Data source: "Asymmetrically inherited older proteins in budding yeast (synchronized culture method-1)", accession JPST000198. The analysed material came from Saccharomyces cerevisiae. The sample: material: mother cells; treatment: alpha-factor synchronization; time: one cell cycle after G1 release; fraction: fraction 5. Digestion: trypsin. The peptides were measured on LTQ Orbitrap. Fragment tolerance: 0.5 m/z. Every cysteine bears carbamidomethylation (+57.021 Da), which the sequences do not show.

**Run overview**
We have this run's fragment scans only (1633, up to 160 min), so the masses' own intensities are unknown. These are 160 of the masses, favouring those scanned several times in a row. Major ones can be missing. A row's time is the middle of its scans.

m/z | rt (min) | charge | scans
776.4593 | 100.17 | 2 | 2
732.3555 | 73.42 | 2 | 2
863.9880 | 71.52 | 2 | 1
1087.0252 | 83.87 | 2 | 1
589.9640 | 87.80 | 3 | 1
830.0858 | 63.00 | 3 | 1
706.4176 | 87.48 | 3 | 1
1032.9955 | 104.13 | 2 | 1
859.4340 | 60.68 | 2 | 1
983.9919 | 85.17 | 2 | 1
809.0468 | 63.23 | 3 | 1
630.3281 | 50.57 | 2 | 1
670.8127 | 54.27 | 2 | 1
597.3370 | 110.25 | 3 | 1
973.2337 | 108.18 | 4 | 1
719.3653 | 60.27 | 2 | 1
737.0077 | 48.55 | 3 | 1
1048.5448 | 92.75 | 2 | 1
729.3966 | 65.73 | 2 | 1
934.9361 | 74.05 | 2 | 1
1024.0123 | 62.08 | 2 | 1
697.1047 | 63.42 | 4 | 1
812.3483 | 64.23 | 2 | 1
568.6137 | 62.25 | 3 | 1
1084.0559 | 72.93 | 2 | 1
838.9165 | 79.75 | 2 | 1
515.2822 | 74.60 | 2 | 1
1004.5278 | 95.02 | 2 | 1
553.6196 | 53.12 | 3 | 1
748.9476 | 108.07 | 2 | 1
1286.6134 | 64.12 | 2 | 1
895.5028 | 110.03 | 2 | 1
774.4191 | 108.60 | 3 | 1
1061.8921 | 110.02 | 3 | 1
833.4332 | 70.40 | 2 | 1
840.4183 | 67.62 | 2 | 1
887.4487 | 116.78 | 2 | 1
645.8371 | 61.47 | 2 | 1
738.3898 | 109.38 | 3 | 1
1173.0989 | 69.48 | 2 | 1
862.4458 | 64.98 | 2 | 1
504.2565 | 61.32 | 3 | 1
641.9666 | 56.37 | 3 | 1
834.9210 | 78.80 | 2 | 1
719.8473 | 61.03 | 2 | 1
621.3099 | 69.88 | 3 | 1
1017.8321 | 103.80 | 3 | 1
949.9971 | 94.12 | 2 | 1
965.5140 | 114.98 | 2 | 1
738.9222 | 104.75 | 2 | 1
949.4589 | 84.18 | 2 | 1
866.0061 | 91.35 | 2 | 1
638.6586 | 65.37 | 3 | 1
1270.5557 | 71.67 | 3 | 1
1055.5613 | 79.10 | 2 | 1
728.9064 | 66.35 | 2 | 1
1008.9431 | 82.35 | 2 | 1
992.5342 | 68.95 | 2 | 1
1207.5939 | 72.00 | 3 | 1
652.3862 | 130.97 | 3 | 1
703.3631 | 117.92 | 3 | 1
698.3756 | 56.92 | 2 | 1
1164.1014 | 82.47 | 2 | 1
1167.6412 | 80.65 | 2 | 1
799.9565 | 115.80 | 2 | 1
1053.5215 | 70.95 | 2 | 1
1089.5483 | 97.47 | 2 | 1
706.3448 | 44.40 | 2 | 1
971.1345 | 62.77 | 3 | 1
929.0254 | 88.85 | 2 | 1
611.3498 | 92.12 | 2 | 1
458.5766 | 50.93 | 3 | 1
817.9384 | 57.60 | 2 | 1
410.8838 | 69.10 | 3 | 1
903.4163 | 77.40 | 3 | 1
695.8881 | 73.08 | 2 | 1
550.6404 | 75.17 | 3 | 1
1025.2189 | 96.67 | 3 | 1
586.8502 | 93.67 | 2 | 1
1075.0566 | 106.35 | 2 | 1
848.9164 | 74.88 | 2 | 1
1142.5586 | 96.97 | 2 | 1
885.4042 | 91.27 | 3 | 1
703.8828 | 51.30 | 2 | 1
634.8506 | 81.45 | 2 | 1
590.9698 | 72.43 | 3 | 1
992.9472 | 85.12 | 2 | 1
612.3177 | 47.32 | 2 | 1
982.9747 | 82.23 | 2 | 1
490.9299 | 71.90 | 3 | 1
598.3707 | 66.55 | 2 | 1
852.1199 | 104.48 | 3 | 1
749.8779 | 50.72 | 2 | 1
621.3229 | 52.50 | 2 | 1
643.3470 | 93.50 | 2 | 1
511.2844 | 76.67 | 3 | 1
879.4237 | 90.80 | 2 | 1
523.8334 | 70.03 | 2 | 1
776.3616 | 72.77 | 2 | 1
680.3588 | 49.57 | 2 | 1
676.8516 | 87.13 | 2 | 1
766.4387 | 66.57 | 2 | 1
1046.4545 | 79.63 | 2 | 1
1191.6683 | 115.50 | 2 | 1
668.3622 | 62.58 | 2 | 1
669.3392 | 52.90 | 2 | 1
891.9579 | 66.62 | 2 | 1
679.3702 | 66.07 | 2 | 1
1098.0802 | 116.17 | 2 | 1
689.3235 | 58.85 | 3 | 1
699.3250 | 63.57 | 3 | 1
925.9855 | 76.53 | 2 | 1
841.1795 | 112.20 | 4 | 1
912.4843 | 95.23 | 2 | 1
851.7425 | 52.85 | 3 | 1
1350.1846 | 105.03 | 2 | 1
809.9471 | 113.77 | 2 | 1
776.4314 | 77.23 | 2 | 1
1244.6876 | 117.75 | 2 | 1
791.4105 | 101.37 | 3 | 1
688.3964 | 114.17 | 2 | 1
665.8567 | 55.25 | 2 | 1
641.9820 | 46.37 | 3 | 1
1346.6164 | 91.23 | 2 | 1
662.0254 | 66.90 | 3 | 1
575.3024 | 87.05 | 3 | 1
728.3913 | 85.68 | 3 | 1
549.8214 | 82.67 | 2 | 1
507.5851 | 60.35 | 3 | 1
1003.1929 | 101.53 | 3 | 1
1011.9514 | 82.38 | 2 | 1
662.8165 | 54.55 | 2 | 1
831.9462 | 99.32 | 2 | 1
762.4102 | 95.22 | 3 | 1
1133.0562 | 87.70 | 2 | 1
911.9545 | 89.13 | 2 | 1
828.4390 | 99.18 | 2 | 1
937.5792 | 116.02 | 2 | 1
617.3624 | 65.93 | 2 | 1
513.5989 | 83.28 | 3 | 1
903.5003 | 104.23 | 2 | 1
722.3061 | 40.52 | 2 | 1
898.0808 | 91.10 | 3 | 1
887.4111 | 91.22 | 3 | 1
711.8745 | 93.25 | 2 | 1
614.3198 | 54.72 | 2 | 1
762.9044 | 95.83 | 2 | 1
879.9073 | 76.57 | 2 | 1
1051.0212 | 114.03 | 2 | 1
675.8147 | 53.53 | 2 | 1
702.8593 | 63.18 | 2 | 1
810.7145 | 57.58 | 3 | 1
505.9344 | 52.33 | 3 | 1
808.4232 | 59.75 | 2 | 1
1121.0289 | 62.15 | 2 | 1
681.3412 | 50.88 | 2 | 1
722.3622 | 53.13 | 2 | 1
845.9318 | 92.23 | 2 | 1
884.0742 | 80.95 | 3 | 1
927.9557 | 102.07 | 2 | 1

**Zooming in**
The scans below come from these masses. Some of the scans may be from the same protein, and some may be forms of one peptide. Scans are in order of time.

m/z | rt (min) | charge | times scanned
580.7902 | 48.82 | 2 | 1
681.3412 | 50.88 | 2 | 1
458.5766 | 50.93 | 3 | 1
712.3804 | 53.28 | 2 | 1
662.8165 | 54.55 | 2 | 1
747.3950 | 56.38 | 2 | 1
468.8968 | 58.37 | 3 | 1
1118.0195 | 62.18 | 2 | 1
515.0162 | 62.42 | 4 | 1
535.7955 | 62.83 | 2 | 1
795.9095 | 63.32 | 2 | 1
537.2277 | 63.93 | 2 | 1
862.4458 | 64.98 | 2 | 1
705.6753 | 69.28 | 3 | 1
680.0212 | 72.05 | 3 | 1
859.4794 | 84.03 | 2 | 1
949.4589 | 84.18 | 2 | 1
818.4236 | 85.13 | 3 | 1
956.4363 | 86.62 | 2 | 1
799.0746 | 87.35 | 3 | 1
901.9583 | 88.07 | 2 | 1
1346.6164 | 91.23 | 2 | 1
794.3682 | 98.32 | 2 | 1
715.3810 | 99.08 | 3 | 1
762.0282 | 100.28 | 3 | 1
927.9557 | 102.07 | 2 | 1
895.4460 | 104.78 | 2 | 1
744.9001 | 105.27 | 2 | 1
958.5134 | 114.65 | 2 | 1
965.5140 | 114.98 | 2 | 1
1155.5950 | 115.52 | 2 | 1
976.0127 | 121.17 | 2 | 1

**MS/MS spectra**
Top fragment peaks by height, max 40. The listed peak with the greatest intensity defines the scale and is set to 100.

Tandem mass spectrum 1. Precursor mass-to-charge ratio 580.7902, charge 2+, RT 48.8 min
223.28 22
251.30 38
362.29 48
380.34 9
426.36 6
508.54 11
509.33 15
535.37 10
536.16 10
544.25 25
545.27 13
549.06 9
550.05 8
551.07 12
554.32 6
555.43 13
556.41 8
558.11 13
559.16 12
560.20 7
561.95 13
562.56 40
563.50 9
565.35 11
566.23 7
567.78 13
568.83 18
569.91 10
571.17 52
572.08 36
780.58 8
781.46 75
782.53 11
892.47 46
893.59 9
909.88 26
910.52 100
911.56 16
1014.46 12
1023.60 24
Peaks accounted for:
426.36	y3 +CLK(+6)
555.43	y4 +E
781.46	y6 +PE
910.52	y7 +E
1023.60	y8 +I
251.30	b2 +HI
380.34	b3 +E
362.29	b3-H2O
223.28	a2
782.53	y6 isotope
911.56	y7 isotope
Top hit: HIEPEECLK(+6), probability 0.99
Source protein: Adenine deaminase (AAH1, P53909)

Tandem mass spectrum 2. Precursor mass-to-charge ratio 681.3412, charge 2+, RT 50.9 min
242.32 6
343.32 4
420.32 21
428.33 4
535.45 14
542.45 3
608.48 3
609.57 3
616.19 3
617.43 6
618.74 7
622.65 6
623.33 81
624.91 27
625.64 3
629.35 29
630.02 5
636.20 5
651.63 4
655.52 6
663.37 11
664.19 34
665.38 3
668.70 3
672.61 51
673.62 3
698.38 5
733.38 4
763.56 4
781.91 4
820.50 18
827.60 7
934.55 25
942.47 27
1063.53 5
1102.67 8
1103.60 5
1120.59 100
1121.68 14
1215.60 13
Peaks accounted for:
420.32	y3 +CLK
535.45	y4 +D
664.19	y5 +E
763.56	y6 +V
820.50	y7 +G
934.55	y8 +N
1063.53	y9 +E
1120.59	y10 +G
624.91	y11²⁺ +K
428.33	b4
542.45	b5 +N
698.38	b7 +GV
827.60	b8 +E
942.47	b9 +D
1215.60	b11 +CL
672.61	precursor-H2O²⁺
665.38	y5 isotope
1121.68	y10 isotope
Top hit: LKGENGVEDCLK, probability 0.99
Source protein: Isoleucine--tRNA ligase, cytoplasmic (ILS1, P09436)

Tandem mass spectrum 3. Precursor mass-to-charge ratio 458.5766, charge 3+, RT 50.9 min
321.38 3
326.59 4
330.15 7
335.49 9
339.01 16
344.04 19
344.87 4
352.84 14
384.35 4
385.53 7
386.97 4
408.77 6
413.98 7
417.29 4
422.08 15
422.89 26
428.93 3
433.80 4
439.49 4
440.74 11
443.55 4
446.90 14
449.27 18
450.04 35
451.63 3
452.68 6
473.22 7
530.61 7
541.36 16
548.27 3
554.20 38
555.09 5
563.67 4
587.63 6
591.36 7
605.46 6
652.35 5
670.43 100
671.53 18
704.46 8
Peaks accounted for:
541.36	y4
670.43	y5 +E
413.98	y7²⁺ +GV
548.27	b5
605.46	b6 +G
704.46	b7 +V
352.84	b7²⁺
652.35	y5-H2O
344.04	b7-H2O²⁺
671.53	y5 isotope
Top hit: LK(+6)GENGVEDCLK(+6), probability 0.99
Source protein: Isoleucine--tRNA ligase, cytoplasmic (ILS1, P09436)

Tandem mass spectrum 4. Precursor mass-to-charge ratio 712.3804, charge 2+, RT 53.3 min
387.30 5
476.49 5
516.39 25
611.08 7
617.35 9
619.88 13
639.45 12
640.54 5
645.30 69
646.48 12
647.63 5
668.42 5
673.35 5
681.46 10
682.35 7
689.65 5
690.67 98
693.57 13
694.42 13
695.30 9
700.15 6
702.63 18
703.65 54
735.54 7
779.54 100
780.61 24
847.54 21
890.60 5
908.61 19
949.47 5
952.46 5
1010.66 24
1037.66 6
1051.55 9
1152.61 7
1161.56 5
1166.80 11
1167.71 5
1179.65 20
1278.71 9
Peaks accounted for:
779.54	y7
908.61	y8 +E
1037.66	y9 +E
1166.80	y10 +E
387.30	b3 +TRE
516.39	b4 +E
645.30	b5 +E
952.46	b8 +PPI
1051.55	b9 +V
1152.61	b10 +T
890.60	y8-H2O
617.35	a5
703.65	precursor-H2O²⁺
646.48	b5 isotope
780.61	y7 isotope
1167.71	y10 isotope
Top hit: TREEEPPIVTPR, probability 0.99
Source protein: Antiviral helicase SKI2 (SKI2, P35207)

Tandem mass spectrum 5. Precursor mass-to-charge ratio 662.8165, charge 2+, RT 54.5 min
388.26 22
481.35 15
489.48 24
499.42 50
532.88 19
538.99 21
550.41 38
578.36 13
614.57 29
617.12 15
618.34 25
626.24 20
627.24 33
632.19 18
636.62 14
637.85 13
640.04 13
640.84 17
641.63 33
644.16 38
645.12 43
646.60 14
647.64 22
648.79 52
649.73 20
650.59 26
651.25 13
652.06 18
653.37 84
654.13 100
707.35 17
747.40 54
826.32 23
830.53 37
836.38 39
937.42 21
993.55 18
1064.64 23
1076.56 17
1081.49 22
Peaks accounted for:
499.42	y4
614.57	y5 +D
830.53	y7 +SE
1076.56	y9 +DM
538.99	y9²⁺
826.32	b7
1081.49	b9 +VR
481.35	y4-H2O or y8²⁺
654.13	precursor-H2O²⁺
Top hit: FTDMSEDVRPK, probability 0.99
Source protein: RNA cytidine acetyltransferase (KRE33, P53914)

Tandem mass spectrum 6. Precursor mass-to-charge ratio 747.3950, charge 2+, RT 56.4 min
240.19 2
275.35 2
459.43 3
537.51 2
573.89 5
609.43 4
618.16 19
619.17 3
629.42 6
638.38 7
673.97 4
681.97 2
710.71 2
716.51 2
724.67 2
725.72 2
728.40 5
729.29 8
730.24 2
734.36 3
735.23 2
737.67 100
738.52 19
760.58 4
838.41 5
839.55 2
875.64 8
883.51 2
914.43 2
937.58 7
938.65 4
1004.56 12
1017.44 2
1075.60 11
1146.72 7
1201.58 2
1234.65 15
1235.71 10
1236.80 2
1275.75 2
Peaks accounted for:
275.35	y2 +KK
459.43	y4 +AI
760.58	y7 +TTV
875.64	y8 +D
1004.56	y9 +E
1075.60	y10 +A
1146.72	y11 +A
573.89	y11²⁺
1275.75	y12 +E
638.38	y12²⁺
673.97	y13²⁺ +A
734.36	b7
629.42	y12-H2O²⁺
1017.44	b10-H2O
1201.58	b12-H2O
735.23	b7 isotope
Top hit: FAEAAEDTTVAIKK, probability 0.99
Source protein: Mitogen-activated protein kinase SLT2/MPK1 (SLT2, Q00772)

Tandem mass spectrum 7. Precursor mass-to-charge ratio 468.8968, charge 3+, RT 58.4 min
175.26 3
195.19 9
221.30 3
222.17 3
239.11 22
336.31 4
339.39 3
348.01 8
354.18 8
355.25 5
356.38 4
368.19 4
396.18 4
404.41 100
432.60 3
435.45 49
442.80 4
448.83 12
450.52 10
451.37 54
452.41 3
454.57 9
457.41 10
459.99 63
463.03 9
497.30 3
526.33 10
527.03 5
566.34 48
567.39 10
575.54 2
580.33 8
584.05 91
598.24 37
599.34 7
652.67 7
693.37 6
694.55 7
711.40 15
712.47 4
Peaks accounted for:
175.26	y1 +R
451.37	y3 +YI
566.34	y4 +D
694.55	y5 +K
348.01	y5²⁺
404.41	y6²⁺ +L
526.33	y8²⁺ +DE
584.05	y9²⁺ +D
435.45	y10³⁺ +H
239.11	b2 +TH
354.18	b3 +D
598.24	b5 +DE
711.40	b6 +L
459.99	y7-H2O²⁺
580.33	b5-H2O
693.37	b6-H2O
463.03	precursor-H2O³⁺
452.41	y3 isotope
567.39	y4 isotope
599.34	b5 isotope
712.47	b6 isotope
Top hit: THDDELKDYIR, probability 0.99
Source protein: Mitotic spindle checkpoint component MAD2 (MAD2, P40958)

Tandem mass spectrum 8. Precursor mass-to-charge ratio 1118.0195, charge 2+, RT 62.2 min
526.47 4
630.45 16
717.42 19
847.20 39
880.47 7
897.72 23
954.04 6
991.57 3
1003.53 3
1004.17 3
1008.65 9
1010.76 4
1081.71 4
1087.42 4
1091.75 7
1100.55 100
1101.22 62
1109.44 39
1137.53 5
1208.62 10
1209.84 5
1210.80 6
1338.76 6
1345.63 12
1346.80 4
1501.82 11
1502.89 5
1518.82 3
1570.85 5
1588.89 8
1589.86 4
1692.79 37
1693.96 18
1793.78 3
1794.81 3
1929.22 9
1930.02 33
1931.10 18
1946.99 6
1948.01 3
Peaks accounted for:
630.45	y5
717.42	y6 +S
880.47	y7 +Y
1008.65	y8 +Q
1137.53	y9 +E
1208.62	y10 +A
1345.63	y11 +H
1692.79	y14 +PSY
847.20	y14²⁺
1793.78	y15 +T
897.72	y15²⁺
954.04	y16²⁺ +L
1003.53	y17²⁺ +V
1518.82	b13
1946.99	b17
991.57	y8-NH3
526.47	b5-NH3
1081.71	b10-NH3
1210.80	b11-NH3
1338.76	b12-NH3
1501.82	b13-NH3
1588.89	b14-NH3
1930.02	b17-NH3
1109.44	precursor-H2O²⁺
1346.80	y11 isotope
1502.89	b13-NH3 isotope
1589.86	b14-NH3 isotope
1693.96	y14 isotope
1794.81	y15 isotope
1931.10	b17-NH3 isotope
1948.01	b17 isotope
Top hit: QTVLTPSYHAEQYSPEDNR, probability 0.99
Source protein: Glutamine-dependent NAD(+) synthetase (QNS1, P38795)

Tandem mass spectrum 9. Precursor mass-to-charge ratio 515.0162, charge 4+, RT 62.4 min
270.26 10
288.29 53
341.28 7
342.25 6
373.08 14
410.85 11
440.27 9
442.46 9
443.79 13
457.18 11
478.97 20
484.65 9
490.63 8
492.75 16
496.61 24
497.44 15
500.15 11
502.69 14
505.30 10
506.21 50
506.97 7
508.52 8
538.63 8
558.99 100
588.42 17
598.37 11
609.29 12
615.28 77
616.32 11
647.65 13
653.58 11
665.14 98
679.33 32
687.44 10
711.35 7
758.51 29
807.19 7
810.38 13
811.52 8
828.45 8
Peaks accounted for:
558.99	y10²⁺
410.85	y11³⁺ +I
665.14	y12²⁺ +V
443.79	y12³⁺
807.19	y15²⁺ +NGI
538.63	y15³⁺
653.58	y18³⁺ +DTE
828.45	b8
588.42	b11²⁺ +IPH
711.35	b7-H2O
810.38	b8-H2O
288.29	a3
373.08	y3 or y10³⁺
615.28	y11²⁺ or y17³⁺
Top hit: VDTENGIVIPHAHGDEVVR, probability 0.99
Source protein: Uncharacterized WD repeat-containing protein YNL035C (YNL035C, P53962)

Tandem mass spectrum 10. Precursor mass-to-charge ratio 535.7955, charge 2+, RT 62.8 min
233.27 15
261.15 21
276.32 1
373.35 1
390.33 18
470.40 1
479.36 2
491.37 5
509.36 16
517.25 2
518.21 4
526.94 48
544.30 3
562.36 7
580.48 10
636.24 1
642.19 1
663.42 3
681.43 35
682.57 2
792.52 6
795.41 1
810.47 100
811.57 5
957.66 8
Peaks accounted for:
509.36	y4
580.48	y5 +A
681.43	y6 +T
810.47	y7 +E
957.66	y8 +F
479.36	y8²⁺
261.15	b2 +IF
390.33	b3 +E
663.42	y6-H2O
792.52	y7-H2O
544.30	b5-H2O
233.27	a2
526.94	precursor-H2O²⁺
682.57	y6 isotope
811.57	y7 isotope
Top hit: IFETALNEK(+6), probability 0.99
Source protein: DNA-directed RNA polymerase I subunit RPA190 (RPA190, P10964)

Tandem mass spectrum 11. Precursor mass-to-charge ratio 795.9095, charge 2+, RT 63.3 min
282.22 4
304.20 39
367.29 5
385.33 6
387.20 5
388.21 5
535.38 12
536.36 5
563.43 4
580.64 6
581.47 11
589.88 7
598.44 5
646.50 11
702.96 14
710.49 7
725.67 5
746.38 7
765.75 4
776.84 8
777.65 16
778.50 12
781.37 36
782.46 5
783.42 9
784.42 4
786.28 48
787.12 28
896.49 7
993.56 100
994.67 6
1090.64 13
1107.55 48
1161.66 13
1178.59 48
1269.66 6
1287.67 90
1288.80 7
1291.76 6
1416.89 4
Peaks accounted for:
304.20	y2 +ER
710.49	y5 +YKD
781.37	y6 +A
896.49	y7 +D
993.56	y8 +P
1107.55	y9 +N
1178.59	y10 +A
589.88	y10²⁺
1291.76	y11 +I
646.50	y11²⁺
702.96	y12²⁺ +L
746.38	y13²⁺ +S
598.44	b6
1287.67	b12
1416.89	b13 +E
1090.64	y9-NH3
1161.66	y10-NH3
282.22	b3-H2O
1269.66	b12-H2O
385.33	a4
581.47	b6-NH3 or y10-NH3²⁺
994.67	y8 isotope
1288.80	b12 isotope
Top hit: VSLIANPDAYKDER, probability 0.99
Source protein: Ribosome biogenesis protein ENP2 (ENP2, P48234)

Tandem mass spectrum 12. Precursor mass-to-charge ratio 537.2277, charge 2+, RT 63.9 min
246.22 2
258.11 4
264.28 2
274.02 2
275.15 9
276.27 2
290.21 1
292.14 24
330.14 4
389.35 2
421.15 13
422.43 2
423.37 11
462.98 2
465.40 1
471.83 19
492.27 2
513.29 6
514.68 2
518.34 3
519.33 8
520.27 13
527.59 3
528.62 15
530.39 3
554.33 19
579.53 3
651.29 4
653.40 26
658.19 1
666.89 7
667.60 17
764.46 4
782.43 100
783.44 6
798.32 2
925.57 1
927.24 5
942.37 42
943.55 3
Peaks accounted for:
423.37	y3 +FEK
554.33	y4 +M
653.40	y5 +V
782.43	y6 +E
942.37	y7 +C
471.83	y7²⁺
292.14	b2 +MC
421.15	b3 +E
520.27	b4 +V
651.29	b5 +M
798.32	b6 +F
258.11	y2-H2O
764.46	y6-H2O
275.15	b2-NH3
264.28	a2
492.27	a4
783.44	y6 isotope
943.55	y7 isotope
Top hit: MCEVMFEK, probability 0.99
Source protein: Actin-related protein 2 (ARP2, P32381)

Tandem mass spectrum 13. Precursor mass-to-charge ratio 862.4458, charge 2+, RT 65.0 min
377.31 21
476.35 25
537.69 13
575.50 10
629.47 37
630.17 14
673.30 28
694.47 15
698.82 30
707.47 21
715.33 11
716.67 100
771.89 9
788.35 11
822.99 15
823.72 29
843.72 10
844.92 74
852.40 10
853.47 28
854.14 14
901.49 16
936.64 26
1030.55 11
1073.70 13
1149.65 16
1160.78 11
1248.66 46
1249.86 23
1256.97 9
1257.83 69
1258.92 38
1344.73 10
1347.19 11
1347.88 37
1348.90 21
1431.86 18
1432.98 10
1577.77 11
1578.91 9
Peaks accounted for:
694.47	y6
823.72	y7 +E
936.64	y8 +I
1073.70	y9 +H
537.69	y9²⁺
1160.78	y10 +S
1257.83	y11 +P
629.47	y11²⁺
1344.73	y12 +S
1431.86	y13 +S
716.67	y13²⁺
788.35	b7
901.49	b8 +I
1030.55	b9 +E
707.47	y13-H2O²⁺
853.47	precursor-H2O²⁺
1258.92	y11 isotope
1432.98	y13 isotope
Top hit: YESSPSHIELVVTEK(+6), probability 0.99
Source protein: Large ribosomal subunit protein uL22A (RPL17A, P05740) (or a close relative)

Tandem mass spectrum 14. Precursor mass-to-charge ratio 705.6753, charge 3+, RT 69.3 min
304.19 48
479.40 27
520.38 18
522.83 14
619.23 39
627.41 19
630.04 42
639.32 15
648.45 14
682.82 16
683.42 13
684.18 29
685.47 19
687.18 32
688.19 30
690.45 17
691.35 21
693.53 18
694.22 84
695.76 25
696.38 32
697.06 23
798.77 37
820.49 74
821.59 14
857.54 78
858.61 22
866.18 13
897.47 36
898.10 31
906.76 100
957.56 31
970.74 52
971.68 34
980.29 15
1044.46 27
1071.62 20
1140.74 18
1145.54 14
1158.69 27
Peaks accounted for:
304.19	y2 +ER
520.38	y4 +SE
820.49	y6 +NW
957.56	y7 +H
479.40	y7²⁺
1044.46	y8 +S
522.83	y8²⁺
1145.54	y9 +T
630.04	y10²⁺ +L
694.22	y11²⁺ +E
866.18	y14²⁺ +LET
980.29	y16²⁺ +VE
627.41	b5
857.54	b7 +TE
1071.62	b9 +LT
1158.69	b10 +S
648.45	b11²⁺ +H
798.77	b13²⁺ +NW
906.76	b15²⁺ +SE
685.47	y11-H2O²⁺
639.32	b11-H2O²⁺
897.47	b15-H2O²⁺
970.74	b8 or b16²⁺
821.59	y6 isotope
858.61	b7 isotope
Top hit: RVELETELTSHNWSEER, probability 0.99
Source protein: Serine/threonine-protein kinase CBK1 (CBK1, P53894)

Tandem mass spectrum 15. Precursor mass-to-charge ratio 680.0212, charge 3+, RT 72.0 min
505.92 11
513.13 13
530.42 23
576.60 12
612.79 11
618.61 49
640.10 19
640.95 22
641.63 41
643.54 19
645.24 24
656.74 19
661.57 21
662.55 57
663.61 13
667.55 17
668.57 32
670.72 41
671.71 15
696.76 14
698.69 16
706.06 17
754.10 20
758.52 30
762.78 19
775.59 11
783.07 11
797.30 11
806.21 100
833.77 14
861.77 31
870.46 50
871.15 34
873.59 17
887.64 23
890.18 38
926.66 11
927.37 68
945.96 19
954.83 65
Peaks accounted for:
530.42	y5
643.54	y6 +L
758.52	y7 +D
887.64	y8 +E
513.13	y9²⁺ +H
641.63	y11²⁺ +KE
706.06	y12²⁺ +E
762.78	y13²⁺ +L
806.21	y14²⁺ +S
870.46	y15²⁺ +E
927.37	y16²⁺ +L
618.61	y16³⁺
576.60	b10²⁺
640.95	b11²⁺ +E
698.69	b12²⁺ +D
890.18	b16²⁺
Top hit: ANLESLEKEHEDLAAQLK, probability 0.99
Source protein: Intracellular protein transport protein USO1 (USO1, P25386)

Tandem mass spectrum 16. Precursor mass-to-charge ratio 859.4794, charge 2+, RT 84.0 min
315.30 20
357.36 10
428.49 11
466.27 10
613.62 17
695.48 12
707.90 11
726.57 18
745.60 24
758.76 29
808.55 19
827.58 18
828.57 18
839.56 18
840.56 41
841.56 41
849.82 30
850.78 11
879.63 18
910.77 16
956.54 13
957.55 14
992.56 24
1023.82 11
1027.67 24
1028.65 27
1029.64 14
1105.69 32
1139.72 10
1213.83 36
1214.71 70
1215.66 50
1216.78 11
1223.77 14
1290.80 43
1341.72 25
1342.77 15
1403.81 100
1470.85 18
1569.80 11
Peaks accounted for:
315.30	y3 +PAK
428.49	y4 +L
613.62	y6 +NA
726.57	y7 +L
839.56	y8 +L
910.77	y9 +A
1023.82	y10 +L
1223.77	y12 +AE
745.60	y14²⁺ +HE
695.48	b6
808.55	b7 +L
879.63	b8 +A
992.56	b9 +L
1105.69	b10 +L
1290.80	b12 +NA
1403.81	b13 +L
Top hit: VEHEAELALLNALPAK, probability 0.99
Source protein: Nuclear GTP-binding protein NUG1 (NUG1, P40010)

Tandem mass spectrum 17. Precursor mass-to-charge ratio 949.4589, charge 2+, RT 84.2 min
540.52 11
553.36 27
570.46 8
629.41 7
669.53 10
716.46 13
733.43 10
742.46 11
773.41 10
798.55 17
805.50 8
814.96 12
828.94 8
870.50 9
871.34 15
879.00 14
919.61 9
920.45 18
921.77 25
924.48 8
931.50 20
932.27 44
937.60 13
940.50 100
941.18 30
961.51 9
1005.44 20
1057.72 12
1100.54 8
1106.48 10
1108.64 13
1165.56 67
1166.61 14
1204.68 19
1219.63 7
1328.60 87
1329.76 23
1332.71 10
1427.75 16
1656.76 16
Peaks accounted for:
540.52	y4
669.53	y5 +E
798.55	y6 +E
961.51	y7 +Y
1108.64	y8 +F
1165.56	y9 +G
1328.60	y10 +Y
1427.75	y11 +V
1656.76	y13 +TQ
828.94	y13²⁺
570.46	b5
733.43	b6 +Y
937.60	b8 +GF
1100.54	b9 +Y
553.36	b5-NH3
716.46	b6-NH3
773.41	b7-NH3
919.61	b8-H2O
920.45	b8-NH3
940.50	precursor-H2O²⁺
1166.61	y9 isotope
1329.76	y10 isotope
Top hit: QITQVYGFYEECLNK(+6), probability 0.99
Source protein: Serine/threonine-protein phosphatase PP1-1 (SIT4, P20604)

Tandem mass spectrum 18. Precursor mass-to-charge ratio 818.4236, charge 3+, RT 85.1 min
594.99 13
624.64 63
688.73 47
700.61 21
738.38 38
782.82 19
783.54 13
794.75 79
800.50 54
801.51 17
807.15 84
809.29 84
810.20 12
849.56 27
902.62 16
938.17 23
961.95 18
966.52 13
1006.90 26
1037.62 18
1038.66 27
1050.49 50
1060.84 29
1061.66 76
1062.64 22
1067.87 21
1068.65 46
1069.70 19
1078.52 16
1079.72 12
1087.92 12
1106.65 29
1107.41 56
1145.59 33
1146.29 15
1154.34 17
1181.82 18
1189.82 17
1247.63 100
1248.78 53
Peaks accounted for:
966.52	y8
1037.62	y9 +A
1247.63	y11 +PL
624.64	y11²⁺
688.73	y12²⁺ +K
794.75	y14²⁺ +LV
902.62	y16²⁺ +TD
938.17	y17²⁺ +A
1006.90	y18²⁺ +H
1050.49	y19²⁺ +S
1106.65	y20²⁺ +L
1078.52	b10
809.29	b15²⁺
594.99	b11-H2O²⁺
1154.34	b21²⁺ or y21-H2O²⁺
1248.78	y11 isotope
Top hit: QILSHATDLVKPLAEESMEVDK, probability 0.99
Source protein: Mitochondrial import inner membrane translocase subunit TIM54 (TIM54, P47045)

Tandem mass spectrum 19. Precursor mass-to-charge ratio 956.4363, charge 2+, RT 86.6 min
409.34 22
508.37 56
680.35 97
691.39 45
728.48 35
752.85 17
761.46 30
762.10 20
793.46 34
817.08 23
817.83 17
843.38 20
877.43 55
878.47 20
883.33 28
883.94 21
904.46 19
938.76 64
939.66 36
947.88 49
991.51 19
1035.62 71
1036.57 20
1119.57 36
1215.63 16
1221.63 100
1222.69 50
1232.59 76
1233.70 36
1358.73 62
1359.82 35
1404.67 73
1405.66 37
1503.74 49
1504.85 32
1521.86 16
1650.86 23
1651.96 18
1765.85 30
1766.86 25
Peaks accounted for:
409.34	y3 +FDK
508.37	y4 +V
680.35	y6 +GD
793.46	y7 +I
1035.62	y9 +NQ
1221.63	y10 +W
1358.73	y11 +H
1521.86	y12 +Y
761.46	y12²⁺
1650.86	y13 +E
691.39	b5
877.43	b6 +W
991.51	b7 +N
1119.57	b8 +Q
1232.59	b9 +I
1404.67	b11 +GD
1503.74	b12 +V
1765.85	b14 +FD
904.46	y8-NH3
1215.63	b9-NH3
817.08	y13-H2O²⁺ or b13-H2O²⁺
883.33	y14²⁺ or b14²⁺
947.88	precursor-H2O²⁺
878.47	b6 isotope
1036.57	y9 isotope
1222.69	y10 isotope
1233.70	b9 isotope
1359.82	y11 isotope
1405.66	b11 isotope
1504.85	b12 isotope
1651.96	y13 isotope
1766.86	b14 isotope
Top hit: FNEYHWNQIGDVFDK, probability 0.99
Source protein: ADP-ribosylation factor guanine nucleotide-exchange factor SEC7 (SEC7, P11075)

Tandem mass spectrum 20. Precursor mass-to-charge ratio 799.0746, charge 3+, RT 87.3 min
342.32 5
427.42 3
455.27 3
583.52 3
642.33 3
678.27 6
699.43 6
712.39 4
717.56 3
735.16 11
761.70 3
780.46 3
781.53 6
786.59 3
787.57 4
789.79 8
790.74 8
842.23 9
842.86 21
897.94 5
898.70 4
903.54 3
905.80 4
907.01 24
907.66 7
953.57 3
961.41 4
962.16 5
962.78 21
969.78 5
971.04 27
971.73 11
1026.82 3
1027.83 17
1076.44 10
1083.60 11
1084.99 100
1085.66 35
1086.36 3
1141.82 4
Peaks accounted for:
642.33	y10²⁺
699.43	y11²⁺ +N
735.16	y12²⁺ +A
842.86	y14²⁺ +SQ
907.01	y15²⁺ +E
971.04	y16²⁺ +Q
1027.83	y17²⁺ +I
1084.99	y18²⁺ +D
1141.82	y19²⁺ +I
342.32	b3 +IID
455.27	b4 +I
583.52	b5 +Q
712.39	b6 +E
962.78	y16-NH3²⁺
1076.44	y18-H2O²⁺ or y18-NH3²⁺
Top hit: IIDIQESQANCSHFFIEPLK(+6), probability 0.90
Source protein: Tyrosine-protein phosphatase YVH1 (YVH1, Q02256)

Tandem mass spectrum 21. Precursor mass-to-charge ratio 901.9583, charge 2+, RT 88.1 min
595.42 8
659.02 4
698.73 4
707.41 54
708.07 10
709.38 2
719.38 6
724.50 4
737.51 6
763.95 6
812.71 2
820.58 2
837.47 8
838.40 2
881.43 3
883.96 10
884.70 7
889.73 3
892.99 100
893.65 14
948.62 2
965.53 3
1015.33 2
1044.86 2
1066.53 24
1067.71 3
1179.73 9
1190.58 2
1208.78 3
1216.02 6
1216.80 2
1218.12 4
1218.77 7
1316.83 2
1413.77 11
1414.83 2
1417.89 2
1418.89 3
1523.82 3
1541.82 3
Peaks accounted for:
595.42	y5
724.50	y6 +E
837.47	y7 +L
965.53	y8 +Q
1066.53	y9 +T
1179.73	y10 +I
1316.83	y11 +H
659.02	y11²⁺
1413.77	y12 +P
763.95	y13²⁺ +L
737.51	b6
1208.78	b10
1541.82	b13 +GFE
719.38	b6-H2O
1523.82	b13-H2O
707.41	y12²⁺ or y6-NH3
892.99	precursor-H2O²⁺
1067.71	y9 isotope
1414.83	y12 isotope
Top hit: EFLPHITQLEGFESR, probability 0.99
Source protein: DNA-directed RNA polymerase II subunit RPB2 (RPB2, P08518)

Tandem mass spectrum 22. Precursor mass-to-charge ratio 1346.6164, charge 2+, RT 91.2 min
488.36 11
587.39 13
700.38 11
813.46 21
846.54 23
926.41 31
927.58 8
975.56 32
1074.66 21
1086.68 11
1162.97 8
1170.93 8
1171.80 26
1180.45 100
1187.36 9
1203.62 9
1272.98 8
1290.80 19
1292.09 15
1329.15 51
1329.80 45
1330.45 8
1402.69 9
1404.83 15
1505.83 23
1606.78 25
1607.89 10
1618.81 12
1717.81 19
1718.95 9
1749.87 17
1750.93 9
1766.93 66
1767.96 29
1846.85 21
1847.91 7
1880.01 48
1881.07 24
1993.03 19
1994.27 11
Peaks accounted for:
488.36	y4
587.39	y5 +V
846.54	y7 +CV
975.56	y8 +E
1074.66	y9 +V
1203.62	y10 +E
1290.80	y11 +S
1404.83	y12 +N
1505.83	y13 +T
1606.78	y14 +T
1766.93	y15 +C
1880.01	y16 +I
1993.03	y17 +I
1180.45	y20²⁺ +HND
1272.98	y21²⁺ +W
700.38	b5
813.46	b6 +I
926.41	b7 +I
1086.68	b8 +C
1402.69	b11 +TTN
1618.81	b13 +SE
1717.81	b14 +V
1846.85	b15 +E
1749.87	y15-NH3
927.58	b7 isotope
1607.89	y14 isotope
1718.95	b14 isotope
1750.93	y15-NH3 isotope
1767.96	y15 isotope
1847.91	b15 isotope
1881.07	y16 isotope
Top hit: FWHNDIICTTNSEVECVVNAQR, probability 0.99
Source protein: Transcription elongation factor SPT6 (SPT6, P23615)

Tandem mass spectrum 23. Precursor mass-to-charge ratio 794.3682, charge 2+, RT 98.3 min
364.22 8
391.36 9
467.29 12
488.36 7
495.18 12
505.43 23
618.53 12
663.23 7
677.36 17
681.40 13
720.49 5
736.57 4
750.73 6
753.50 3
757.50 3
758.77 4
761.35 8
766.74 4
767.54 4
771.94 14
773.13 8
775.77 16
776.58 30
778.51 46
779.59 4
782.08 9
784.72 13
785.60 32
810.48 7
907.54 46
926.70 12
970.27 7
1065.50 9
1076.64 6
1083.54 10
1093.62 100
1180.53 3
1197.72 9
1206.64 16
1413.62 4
Peaks accounted for:
391.36	y3 +SER
505.43	y4 +N
618.53	y5 +I
778.51	y6 +C
907.54	y7 +E
1093.62	y8 +W
1206.64	y9 +I
677.36	y10²⁺ +F
495.18	b4
681.40	b5 +W
810.48	b6 +E
1083.54	b8 +CI
1197.72	b9 +N
1413.62	b11 +SE
488.36	y4-NH3
761.35	y6-NH3
1076.64	y8-NH3
364.22	b3-H2O
1065.50	b8-H2O
1180.53	b9-NH3
467.29	a4
785.60	precursor-H2O²⁺
779.59	y6 isotope
Top hit: FSFIWECINSER, probability 0.99
Source protein: tRNA (guanosine(18)-2'-O)-methyltransferase (TRM3, Q07527)

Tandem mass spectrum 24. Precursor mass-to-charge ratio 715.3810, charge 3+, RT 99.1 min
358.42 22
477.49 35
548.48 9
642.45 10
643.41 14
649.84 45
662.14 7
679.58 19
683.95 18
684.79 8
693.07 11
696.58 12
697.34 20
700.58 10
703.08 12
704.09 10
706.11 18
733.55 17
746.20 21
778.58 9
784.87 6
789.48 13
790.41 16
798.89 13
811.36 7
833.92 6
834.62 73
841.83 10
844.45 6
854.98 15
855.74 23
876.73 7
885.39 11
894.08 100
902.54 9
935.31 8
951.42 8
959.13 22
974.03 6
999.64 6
Peaks accounted for:
477.49	y4
548.48	y5 +A
679.58	y6 +M
778.58	y7 +V
683.95	b11²⁺
733.55	b12²⁺ +V
798.89	b13²⁺ +M
834.62	b14²⁺ +A
Top hit: K(+6)LEEQNAVDFWVMALPNK(+6), probability 0.40
Source protein: Protein ARG5,6, mitochondrial (ARG5,6, Q01217), if the peptide is right

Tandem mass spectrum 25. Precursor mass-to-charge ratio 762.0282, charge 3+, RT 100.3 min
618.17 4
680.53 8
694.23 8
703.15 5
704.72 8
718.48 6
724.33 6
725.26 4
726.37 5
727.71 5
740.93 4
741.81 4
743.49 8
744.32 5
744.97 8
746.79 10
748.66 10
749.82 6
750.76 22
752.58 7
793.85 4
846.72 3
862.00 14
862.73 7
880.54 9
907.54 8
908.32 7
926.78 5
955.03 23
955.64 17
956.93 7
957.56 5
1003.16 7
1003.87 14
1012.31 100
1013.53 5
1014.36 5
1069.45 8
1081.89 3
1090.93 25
Peaks accounted for:
680.53	y6
880.54	y8 +SL
704.72	y13²⁺
862.00	y15²⁺ +WE
926.78	y16²⁺ +E
955.03	y17²⁺ +G
1012.31	y18²⁺ +N
748.66	b6
746.79	b13²⁺
Top hit: NFNGEWETAHFASLSDAFLK, probability 0.99
Source protein: CCA tRNA nucleotidyltransferase, mitochondrial (CCA1, P21269)

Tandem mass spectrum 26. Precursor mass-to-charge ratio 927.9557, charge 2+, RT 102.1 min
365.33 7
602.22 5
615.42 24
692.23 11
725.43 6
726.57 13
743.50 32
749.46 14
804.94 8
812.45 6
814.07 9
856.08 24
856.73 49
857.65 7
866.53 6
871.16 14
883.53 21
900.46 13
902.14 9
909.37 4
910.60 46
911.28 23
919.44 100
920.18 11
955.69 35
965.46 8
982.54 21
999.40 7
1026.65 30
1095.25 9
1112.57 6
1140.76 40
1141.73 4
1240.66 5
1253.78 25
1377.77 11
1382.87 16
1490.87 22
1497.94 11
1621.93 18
Peaks accounted for:
365.33	y3 +MSK
615.42	y5 +HL
743.50	y6 +Q
856.73	y7 +I
955.69	y8 +V
1026.65	y9 +A
1140.76	y10 +N
1253.78	y11 +L
1382.87	y12 +E
692.23	y12²⁺
1497.94	y13 +D
749.46	y13²⁺
814.07	y14²⁺ +E
871.16	y15²⁺ +N
602.22	b5
900.46	b8 +LNA
999.40	b9 +V
1112.57	b10 +I
1240.66	b11 +Q
1377.77	b12 +H
1490.87	b13 +L
1621.93	b14 +M
725.43	y6-H2O
726.57	y6-NH3
812.45	b7-NH3
883.53	b8-NH3
982.54	b9-NH3
919.44	precursor-H2O²⁺
857.65	y7 isotope
1141.73	y10 isotope
Top hit: NNEDELNAVIQHLMSK, probability 0.99
Source protein: ATP-dependent RNA helicase MAK5 (MAK5, P38112)

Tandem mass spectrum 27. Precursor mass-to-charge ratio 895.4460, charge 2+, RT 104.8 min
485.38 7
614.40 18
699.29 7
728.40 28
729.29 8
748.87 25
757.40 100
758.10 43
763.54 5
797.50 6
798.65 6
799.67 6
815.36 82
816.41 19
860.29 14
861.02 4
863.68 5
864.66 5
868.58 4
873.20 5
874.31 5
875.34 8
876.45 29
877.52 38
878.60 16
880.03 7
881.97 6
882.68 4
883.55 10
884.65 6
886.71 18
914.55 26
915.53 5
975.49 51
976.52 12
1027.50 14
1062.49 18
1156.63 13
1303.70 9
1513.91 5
Peaks accounted for:
485.38	y3 +M(ox)YR
614.40	y4 +E
728.40	y5 +N
815.36	y6 +S
914.55	y7 +V
1027.50	y8 +I
1156.63	y9 +E
1303.70	y10 +F
1513.91	y12 +PL
757.40	y12²⁺
763.54	b6
876.45	b7 +I
975.49	b8 +V
1062.49	b9 +S
797.50	y6-H2O
886.71	precursor-H2O²⁺
729.29	y5 isotope
816.41	y6 isotope
915.53	y7 isotope
976.52	b8 isotope
Top hit: LYPLFEIVSNEM(ox)YR, probability 0.99
Source protein: Protein SST2 (SST2, P11972)

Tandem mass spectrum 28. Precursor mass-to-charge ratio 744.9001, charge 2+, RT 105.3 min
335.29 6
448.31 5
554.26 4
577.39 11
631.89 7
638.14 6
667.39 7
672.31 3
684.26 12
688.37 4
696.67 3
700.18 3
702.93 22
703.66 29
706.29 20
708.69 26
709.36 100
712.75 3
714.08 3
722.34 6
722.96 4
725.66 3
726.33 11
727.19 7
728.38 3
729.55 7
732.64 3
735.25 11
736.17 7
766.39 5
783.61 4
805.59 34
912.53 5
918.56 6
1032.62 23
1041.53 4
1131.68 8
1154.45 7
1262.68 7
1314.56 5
Peaks accounted for:
335.29	y2 +CR
448.31	y3 +I
577.39	y4 +E
706.29	y5 +E
805.59	y6 +V
918.56	y7 +I
1032.62	y8 +N
1131.68	y9 +V
1262.68	y10 +M
631.89	y10²⁺
783.61	b7
912.53	b8 +E
1041.53	b9 +E
554.26	b5-NH3
667.39	b6-NH3
Top hit: LLMVNIVEEICR, probability 0.99
Source protein: DNA-directed RNA polymerase I subunit RPA190 (RPA190, P10964)

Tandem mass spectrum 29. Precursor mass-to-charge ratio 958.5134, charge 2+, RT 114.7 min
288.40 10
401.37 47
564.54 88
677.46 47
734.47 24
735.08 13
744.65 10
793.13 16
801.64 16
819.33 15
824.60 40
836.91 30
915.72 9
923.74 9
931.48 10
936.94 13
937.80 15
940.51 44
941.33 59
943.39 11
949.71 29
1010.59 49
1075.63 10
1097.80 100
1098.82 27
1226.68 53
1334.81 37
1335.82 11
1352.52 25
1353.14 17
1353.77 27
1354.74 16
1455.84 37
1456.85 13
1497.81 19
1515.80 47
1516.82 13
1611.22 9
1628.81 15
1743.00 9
Peaks accounted for:
288.40	y2 +LR
401.37	y3 +I
564.54	y4 +Y
677.46	y5 +L
824.60	y6 +F
1010.59	y8 +GE
1097.80	y9 +S
1226.68	y10 +E
1354.74	y11 +Q
1455.84	y12 +T
819.33	b7
1515.80	b13
1628.81	b14 +I
793.13	y13-H2O²⁺
1075.63	b10-NH3
1497.81	b13-H2O
949.71	precursor-H2O²⁺
1098.82	y9 isotope
1456.85	y12 isotope
1516.82	b13 isotope
Top hit: ILSFTQESGEFLYILR, probability 0.99
Source protein: Outer spore wall assembly protein SHE10 (SHE10, P53075)

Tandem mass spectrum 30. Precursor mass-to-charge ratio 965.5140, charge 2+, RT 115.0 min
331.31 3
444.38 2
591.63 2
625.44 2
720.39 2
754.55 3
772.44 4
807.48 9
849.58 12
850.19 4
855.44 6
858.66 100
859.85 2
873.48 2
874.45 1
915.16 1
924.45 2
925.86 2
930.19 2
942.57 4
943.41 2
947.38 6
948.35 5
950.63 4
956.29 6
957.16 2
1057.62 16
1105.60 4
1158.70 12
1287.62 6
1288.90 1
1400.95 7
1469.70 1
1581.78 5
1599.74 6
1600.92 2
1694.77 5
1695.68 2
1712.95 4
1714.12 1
Peaks accounted for:
331.31	y3 +IAK
444.38	y4 +L
720.39	y6 +EF
807.48	y7 +S
1057.62	y9 +SY
1158.70	y10 +T
1287.62	y11 +E
1400.95	y12 +L
858.66	y15²⁺ +PAF
772.44	b7
873.48	b8 +T
1599.74	b14
1712.95	b15 +I
849.58	y15-H2O²⁺
625.44	b6-H2O
754.55	b7-H2O
855.44	b8-H2O
942.57	b9-H2O
1105.60	b10-H2O
1581.78	b14-H2O
874.45	b8 isotope
943.41	b9-H2O isotope
1714.12	b15 isotope
Top hit: TLPAFLETSYSEFLIAK, probability 0.99
Source protein: GTPase-activating protein GYP2 (MDR1, P53258)

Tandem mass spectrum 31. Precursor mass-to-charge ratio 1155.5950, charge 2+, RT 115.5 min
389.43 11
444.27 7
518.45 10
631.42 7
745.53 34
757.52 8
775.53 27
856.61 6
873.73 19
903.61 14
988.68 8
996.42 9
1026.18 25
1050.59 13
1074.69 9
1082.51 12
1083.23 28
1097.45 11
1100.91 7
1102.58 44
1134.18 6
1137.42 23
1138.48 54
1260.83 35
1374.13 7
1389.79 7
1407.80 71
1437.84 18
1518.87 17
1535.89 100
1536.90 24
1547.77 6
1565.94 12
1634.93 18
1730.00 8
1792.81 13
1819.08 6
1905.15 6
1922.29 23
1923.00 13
Peaks accounted for:
389.43	y3 +EIK
518.45	y4 +E
631.42	y5 +L
745.53	y6 +N
873.73	y7 +Q
1260.83	y10 +CNL
1407.80	y11 +F
1535.89	y12 +Q
1634.93	y13 +V
1819.08	y15 +AL
775.53	b8
903.61	b9 +Q
1050.59	b10 +F
1437.84	b13 +CNL
1565.94	b14 +Q
856.61	y7-NH3
1389.79	y11-H2O
1518.87	y12-NH3
1730.00	y14-H2O
757.52	b8-H2O
1547.77	b14-H2O
1905.15	b17-NH3
1536.90	y12 isotope
Top hit: TSFVGALVQFCNLQNLEEIK, probability 0.99
Source protein: ADP-ribosylation factor guanine nucleotide-exchange factor SEC7 (SEC7, P11075)

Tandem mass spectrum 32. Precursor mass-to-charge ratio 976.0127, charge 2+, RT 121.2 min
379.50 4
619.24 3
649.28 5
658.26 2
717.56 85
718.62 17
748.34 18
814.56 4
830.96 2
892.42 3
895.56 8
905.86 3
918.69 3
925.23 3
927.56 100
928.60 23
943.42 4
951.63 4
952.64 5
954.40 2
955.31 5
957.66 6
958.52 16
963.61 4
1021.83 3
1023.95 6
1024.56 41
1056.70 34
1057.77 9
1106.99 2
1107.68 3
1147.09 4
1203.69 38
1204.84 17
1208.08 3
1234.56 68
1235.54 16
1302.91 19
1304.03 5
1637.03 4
Peaks accounted for:
717.56	y7
927.56	y9 +PI
1056.70	y10 +E
1203.69	y11 +F
1302.91	y12 +V
649.28	b5
748.34	b6 +V
895.56	b7 +F
1024.56	b8 +E
1234.56	b10 +PI
718.62	y7 isotope
928.60	y9 isotope
1057.77	y10 isotope
1204.84	y11 isotope
1235.54	b10 isotope
1304.03	y12 isotope
Top hit: FQMLEVFEPIPGALGFR, probability 0.90
Source protein: Kynureninase (BNA5, Q05979)

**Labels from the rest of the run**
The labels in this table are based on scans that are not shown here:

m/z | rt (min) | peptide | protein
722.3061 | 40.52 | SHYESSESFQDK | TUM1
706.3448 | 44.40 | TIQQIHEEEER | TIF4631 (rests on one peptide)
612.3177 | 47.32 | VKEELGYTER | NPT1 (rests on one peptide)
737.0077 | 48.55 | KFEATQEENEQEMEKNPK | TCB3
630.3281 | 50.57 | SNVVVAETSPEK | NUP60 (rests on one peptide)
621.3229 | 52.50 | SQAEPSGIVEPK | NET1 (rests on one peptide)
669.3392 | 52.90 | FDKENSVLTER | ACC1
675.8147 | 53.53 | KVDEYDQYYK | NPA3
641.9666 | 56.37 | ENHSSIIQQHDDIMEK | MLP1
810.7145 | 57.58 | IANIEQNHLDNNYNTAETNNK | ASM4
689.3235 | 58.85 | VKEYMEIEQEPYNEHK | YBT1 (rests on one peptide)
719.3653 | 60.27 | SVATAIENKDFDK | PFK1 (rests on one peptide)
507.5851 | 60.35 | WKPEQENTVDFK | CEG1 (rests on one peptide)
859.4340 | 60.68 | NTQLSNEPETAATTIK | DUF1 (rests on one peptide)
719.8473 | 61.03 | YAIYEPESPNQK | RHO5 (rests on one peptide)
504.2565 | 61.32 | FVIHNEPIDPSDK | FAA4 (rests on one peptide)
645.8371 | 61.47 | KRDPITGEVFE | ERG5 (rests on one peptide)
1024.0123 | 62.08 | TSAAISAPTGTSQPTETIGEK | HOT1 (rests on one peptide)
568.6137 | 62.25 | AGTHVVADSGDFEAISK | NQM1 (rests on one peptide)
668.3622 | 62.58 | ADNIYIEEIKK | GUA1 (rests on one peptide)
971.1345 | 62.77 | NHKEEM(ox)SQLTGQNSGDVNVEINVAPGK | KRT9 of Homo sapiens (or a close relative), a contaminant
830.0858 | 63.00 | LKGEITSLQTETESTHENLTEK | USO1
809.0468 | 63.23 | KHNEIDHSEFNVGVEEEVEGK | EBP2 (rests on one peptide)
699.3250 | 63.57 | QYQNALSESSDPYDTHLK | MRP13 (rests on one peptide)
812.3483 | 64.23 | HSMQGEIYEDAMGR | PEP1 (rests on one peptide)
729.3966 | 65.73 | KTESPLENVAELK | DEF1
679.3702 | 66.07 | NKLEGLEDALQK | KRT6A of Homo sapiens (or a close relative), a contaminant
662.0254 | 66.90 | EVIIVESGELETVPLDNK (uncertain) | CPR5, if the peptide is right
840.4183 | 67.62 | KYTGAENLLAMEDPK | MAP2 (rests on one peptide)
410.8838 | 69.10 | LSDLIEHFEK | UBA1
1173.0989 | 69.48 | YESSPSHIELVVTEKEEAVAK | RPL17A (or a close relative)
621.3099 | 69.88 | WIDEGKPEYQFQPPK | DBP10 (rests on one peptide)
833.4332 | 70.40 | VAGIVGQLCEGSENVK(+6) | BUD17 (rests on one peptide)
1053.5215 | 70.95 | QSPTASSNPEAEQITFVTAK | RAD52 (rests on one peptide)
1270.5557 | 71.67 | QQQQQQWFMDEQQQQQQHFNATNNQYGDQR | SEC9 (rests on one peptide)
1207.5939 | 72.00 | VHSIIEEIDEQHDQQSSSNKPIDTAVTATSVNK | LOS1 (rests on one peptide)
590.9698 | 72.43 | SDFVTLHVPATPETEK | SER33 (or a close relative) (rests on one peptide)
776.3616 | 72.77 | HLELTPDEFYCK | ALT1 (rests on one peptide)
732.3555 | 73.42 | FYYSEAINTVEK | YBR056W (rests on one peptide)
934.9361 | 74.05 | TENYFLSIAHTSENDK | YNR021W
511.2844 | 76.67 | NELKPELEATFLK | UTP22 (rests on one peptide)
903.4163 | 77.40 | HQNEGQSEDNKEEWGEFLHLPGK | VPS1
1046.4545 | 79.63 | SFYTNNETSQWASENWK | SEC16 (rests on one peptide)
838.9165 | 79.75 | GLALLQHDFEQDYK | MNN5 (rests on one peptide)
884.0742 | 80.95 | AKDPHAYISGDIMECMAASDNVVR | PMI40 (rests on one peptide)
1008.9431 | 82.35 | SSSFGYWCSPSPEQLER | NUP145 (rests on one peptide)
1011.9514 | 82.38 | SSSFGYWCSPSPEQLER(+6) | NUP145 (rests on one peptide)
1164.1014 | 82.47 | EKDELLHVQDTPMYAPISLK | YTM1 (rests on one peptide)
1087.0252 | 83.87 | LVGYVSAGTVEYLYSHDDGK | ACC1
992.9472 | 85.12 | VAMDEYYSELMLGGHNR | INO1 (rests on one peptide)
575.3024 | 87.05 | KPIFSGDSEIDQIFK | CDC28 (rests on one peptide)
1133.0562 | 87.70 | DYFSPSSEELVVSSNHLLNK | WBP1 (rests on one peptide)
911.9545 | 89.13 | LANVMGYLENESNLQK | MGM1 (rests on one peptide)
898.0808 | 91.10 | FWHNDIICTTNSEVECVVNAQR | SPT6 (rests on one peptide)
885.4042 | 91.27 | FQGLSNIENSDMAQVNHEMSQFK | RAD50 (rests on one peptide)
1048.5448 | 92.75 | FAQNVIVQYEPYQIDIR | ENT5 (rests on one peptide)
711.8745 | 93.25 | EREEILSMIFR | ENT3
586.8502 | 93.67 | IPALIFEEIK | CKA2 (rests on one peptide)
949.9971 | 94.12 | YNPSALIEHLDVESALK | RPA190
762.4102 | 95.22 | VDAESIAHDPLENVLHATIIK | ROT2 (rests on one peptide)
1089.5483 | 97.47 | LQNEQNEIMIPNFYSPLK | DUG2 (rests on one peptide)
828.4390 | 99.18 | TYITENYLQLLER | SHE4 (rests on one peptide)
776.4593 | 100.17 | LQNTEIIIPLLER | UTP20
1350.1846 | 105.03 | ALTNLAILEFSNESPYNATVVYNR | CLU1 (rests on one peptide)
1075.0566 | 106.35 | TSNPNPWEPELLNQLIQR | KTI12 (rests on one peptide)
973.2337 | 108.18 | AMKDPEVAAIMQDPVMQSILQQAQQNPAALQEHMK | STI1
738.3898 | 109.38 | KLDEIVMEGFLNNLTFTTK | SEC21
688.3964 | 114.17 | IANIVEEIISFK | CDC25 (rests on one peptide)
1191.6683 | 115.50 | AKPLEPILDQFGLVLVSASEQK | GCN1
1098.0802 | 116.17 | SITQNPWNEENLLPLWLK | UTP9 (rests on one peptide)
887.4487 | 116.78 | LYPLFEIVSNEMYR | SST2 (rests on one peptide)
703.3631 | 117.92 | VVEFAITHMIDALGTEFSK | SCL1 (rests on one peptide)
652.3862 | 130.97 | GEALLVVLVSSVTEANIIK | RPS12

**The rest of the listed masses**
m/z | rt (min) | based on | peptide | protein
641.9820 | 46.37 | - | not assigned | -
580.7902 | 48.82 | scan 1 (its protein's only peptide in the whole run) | HIEPEECLK(+6) | AAH1 (rests on one peptide)
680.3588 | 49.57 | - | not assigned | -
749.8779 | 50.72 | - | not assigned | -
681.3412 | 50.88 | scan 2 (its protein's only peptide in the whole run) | LKGENGVEDCLK | ILS1 (rests on one peptide)
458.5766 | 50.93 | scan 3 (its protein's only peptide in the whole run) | LK(+6)GENGVEDCLK(+6) | ILS1 (rests on one peptide)
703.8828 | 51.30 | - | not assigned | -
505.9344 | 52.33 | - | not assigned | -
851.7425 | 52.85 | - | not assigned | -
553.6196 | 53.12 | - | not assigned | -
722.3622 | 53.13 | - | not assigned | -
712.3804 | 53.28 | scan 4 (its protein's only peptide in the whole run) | TREEEPPIVTPR | SKI2 (rests on one peptide)
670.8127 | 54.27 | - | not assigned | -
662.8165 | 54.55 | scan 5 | FTDMSEDVRPK | KRE33
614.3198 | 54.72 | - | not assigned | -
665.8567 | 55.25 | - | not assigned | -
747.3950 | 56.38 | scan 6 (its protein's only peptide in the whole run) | FAEAAEDTTVAIKK | SLT2 (rests on one peptide)
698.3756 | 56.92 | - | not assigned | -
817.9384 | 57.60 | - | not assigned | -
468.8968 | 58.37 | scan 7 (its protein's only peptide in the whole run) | THDDELKDYIR | MAD2 (rests on one peptide)
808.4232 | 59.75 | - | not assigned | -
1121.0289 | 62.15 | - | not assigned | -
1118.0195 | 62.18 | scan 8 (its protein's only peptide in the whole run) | QTVLTPSYHAEQYSPEDNR | QNS1 (rests on one peptide)
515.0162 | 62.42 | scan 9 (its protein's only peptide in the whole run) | VDTENGIVIPHAHGDEVVR | YNL035C (rests on one peptide)
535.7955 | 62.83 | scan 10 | IFETALNEK(+6) | RPA190
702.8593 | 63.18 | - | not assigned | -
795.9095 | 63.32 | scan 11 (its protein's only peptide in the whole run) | VSLIANPDAYKDER | ENP2 (rests on one peptide)
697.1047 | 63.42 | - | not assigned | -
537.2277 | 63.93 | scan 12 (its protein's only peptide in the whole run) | MCEVMFEK | ARP2 (rests on one peptide)
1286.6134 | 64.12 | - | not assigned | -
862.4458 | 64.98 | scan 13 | YESSPSHIELVVTEK(+6) | RPL17A (or a close relative)
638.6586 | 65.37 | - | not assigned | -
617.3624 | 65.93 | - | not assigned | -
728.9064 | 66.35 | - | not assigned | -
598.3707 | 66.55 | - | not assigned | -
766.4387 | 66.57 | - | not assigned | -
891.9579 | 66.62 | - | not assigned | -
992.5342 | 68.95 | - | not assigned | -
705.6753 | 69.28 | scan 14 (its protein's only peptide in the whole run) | RVELETELTSHNWSEER | CBK1 (rests on one peptide)
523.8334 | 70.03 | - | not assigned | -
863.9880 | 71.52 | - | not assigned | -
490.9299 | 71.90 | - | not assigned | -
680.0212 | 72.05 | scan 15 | ANLESLEKEHEDLAAQLK | USO1
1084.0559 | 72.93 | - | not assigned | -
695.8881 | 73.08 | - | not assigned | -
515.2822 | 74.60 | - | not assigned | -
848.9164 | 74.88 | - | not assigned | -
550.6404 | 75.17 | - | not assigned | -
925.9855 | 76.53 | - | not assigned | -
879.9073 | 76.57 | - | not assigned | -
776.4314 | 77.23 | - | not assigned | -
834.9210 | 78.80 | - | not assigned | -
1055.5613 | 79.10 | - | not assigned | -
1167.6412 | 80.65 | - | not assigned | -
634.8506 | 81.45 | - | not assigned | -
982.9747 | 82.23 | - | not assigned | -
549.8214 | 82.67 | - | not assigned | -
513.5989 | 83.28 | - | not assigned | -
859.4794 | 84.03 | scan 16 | VEHEAELALLNALPAK | NUG1
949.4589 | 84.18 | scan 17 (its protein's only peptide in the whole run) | QITQVYGFYEECLNK(+6) | SIT4 (rests on one peptide)
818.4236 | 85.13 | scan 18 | QILSHATDLVKPLAEESMEVDK | TIM54
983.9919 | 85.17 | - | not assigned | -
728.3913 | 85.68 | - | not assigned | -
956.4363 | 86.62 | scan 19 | FNEYHWNQIGDVFDK | SEC7
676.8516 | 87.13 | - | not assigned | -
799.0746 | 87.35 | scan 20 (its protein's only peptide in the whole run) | IIDIQESQANCSHFFIEPLK(+6) | YVH1 (rests on one peptide)
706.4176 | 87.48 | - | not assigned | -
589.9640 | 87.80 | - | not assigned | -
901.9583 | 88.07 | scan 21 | EFLPHITQLEGFESR | RPB2
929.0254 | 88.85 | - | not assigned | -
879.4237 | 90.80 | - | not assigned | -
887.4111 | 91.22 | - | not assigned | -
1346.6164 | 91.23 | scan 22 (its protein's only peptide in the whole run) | FWHNDIICTTNSEVECVVNAQR | SPT6 (rests on one peptide)
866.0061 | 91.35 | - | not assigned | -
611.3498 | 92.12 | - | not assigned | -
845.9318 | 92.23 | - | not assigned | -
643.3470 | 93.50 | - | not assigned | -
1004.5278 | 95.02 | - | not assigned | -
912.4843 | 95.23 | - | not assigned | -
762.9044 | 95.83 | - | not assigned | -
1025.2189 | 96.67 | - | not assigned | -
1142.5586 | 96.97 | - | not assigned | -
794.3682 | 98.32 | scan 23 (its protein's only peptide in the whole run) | FSFIWECINSER | TRM3 (rests on one peptide)
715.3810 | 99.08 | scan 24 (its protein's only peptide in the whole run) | K(+6)LEEQNAVDFWVMALPNK(+6) (only a guess) | ARG5,6, if the peptide is right (rests on one peptide)
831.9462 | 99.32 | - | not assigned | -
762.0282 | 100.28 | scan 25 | NFNGEWETAHFASLSDAFLK | CCA1
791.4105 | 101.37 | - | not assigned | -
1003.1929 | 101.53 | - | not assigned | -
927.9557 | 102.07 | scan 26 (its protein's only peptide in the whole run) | NNEDELNAVIQHLMSK | MAK5 (rests on one peptide)
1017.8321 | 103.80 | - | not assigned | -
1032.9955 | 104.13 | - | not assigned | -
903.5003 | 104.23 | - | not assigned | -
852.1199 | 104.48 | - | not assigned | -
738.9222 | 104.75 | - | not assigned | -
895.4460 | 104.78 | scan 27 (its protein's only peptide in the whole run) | LYPLFEIVSNEM(ox)YR | SST2 (rests on one peptide)
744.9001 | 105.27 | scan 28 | LLMVNIVEEICR | RPA190
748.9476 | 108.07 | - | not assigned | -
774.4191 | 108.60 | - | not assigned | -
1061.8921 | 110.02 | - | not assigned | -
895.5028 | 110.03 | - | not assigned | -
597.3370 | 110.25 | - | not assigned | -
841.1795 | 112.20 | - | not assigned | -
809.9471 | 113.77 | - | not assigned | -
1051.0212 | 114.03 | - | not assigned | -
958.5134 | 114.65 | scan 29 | ILSFTQESGEFLYILR | SHE10
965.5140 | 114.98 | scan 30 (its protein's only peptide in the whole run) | TLPAFLETSYSEFLIAK | MDR1 (rests on one peptide)
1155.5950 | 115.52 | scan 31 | TSFVGALVQFCNLQNLEEIK | SEC7
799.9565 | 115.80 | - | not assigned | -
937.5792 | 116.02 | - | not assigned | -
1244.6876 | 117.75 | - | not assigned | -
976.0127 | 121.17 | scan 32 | FQMLEVFEPIPGALGFR | BNA5

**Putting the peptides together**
- Scans 10 and 28: 2 peptides of DNA-directed RNA polymerase I subunit RPA190 (RPA190, P10964). These scans cover residues 251-259 and 1483-1494 of its 1664 residues.
- Scans 19 and 31: 2 peptides of ADP-ribosylation factor guanine nucleotide-exchange factor SEC7 (SEC7, P11075). These scans cover residues 1137-1156 and 1675-1689 of its 2009 residues.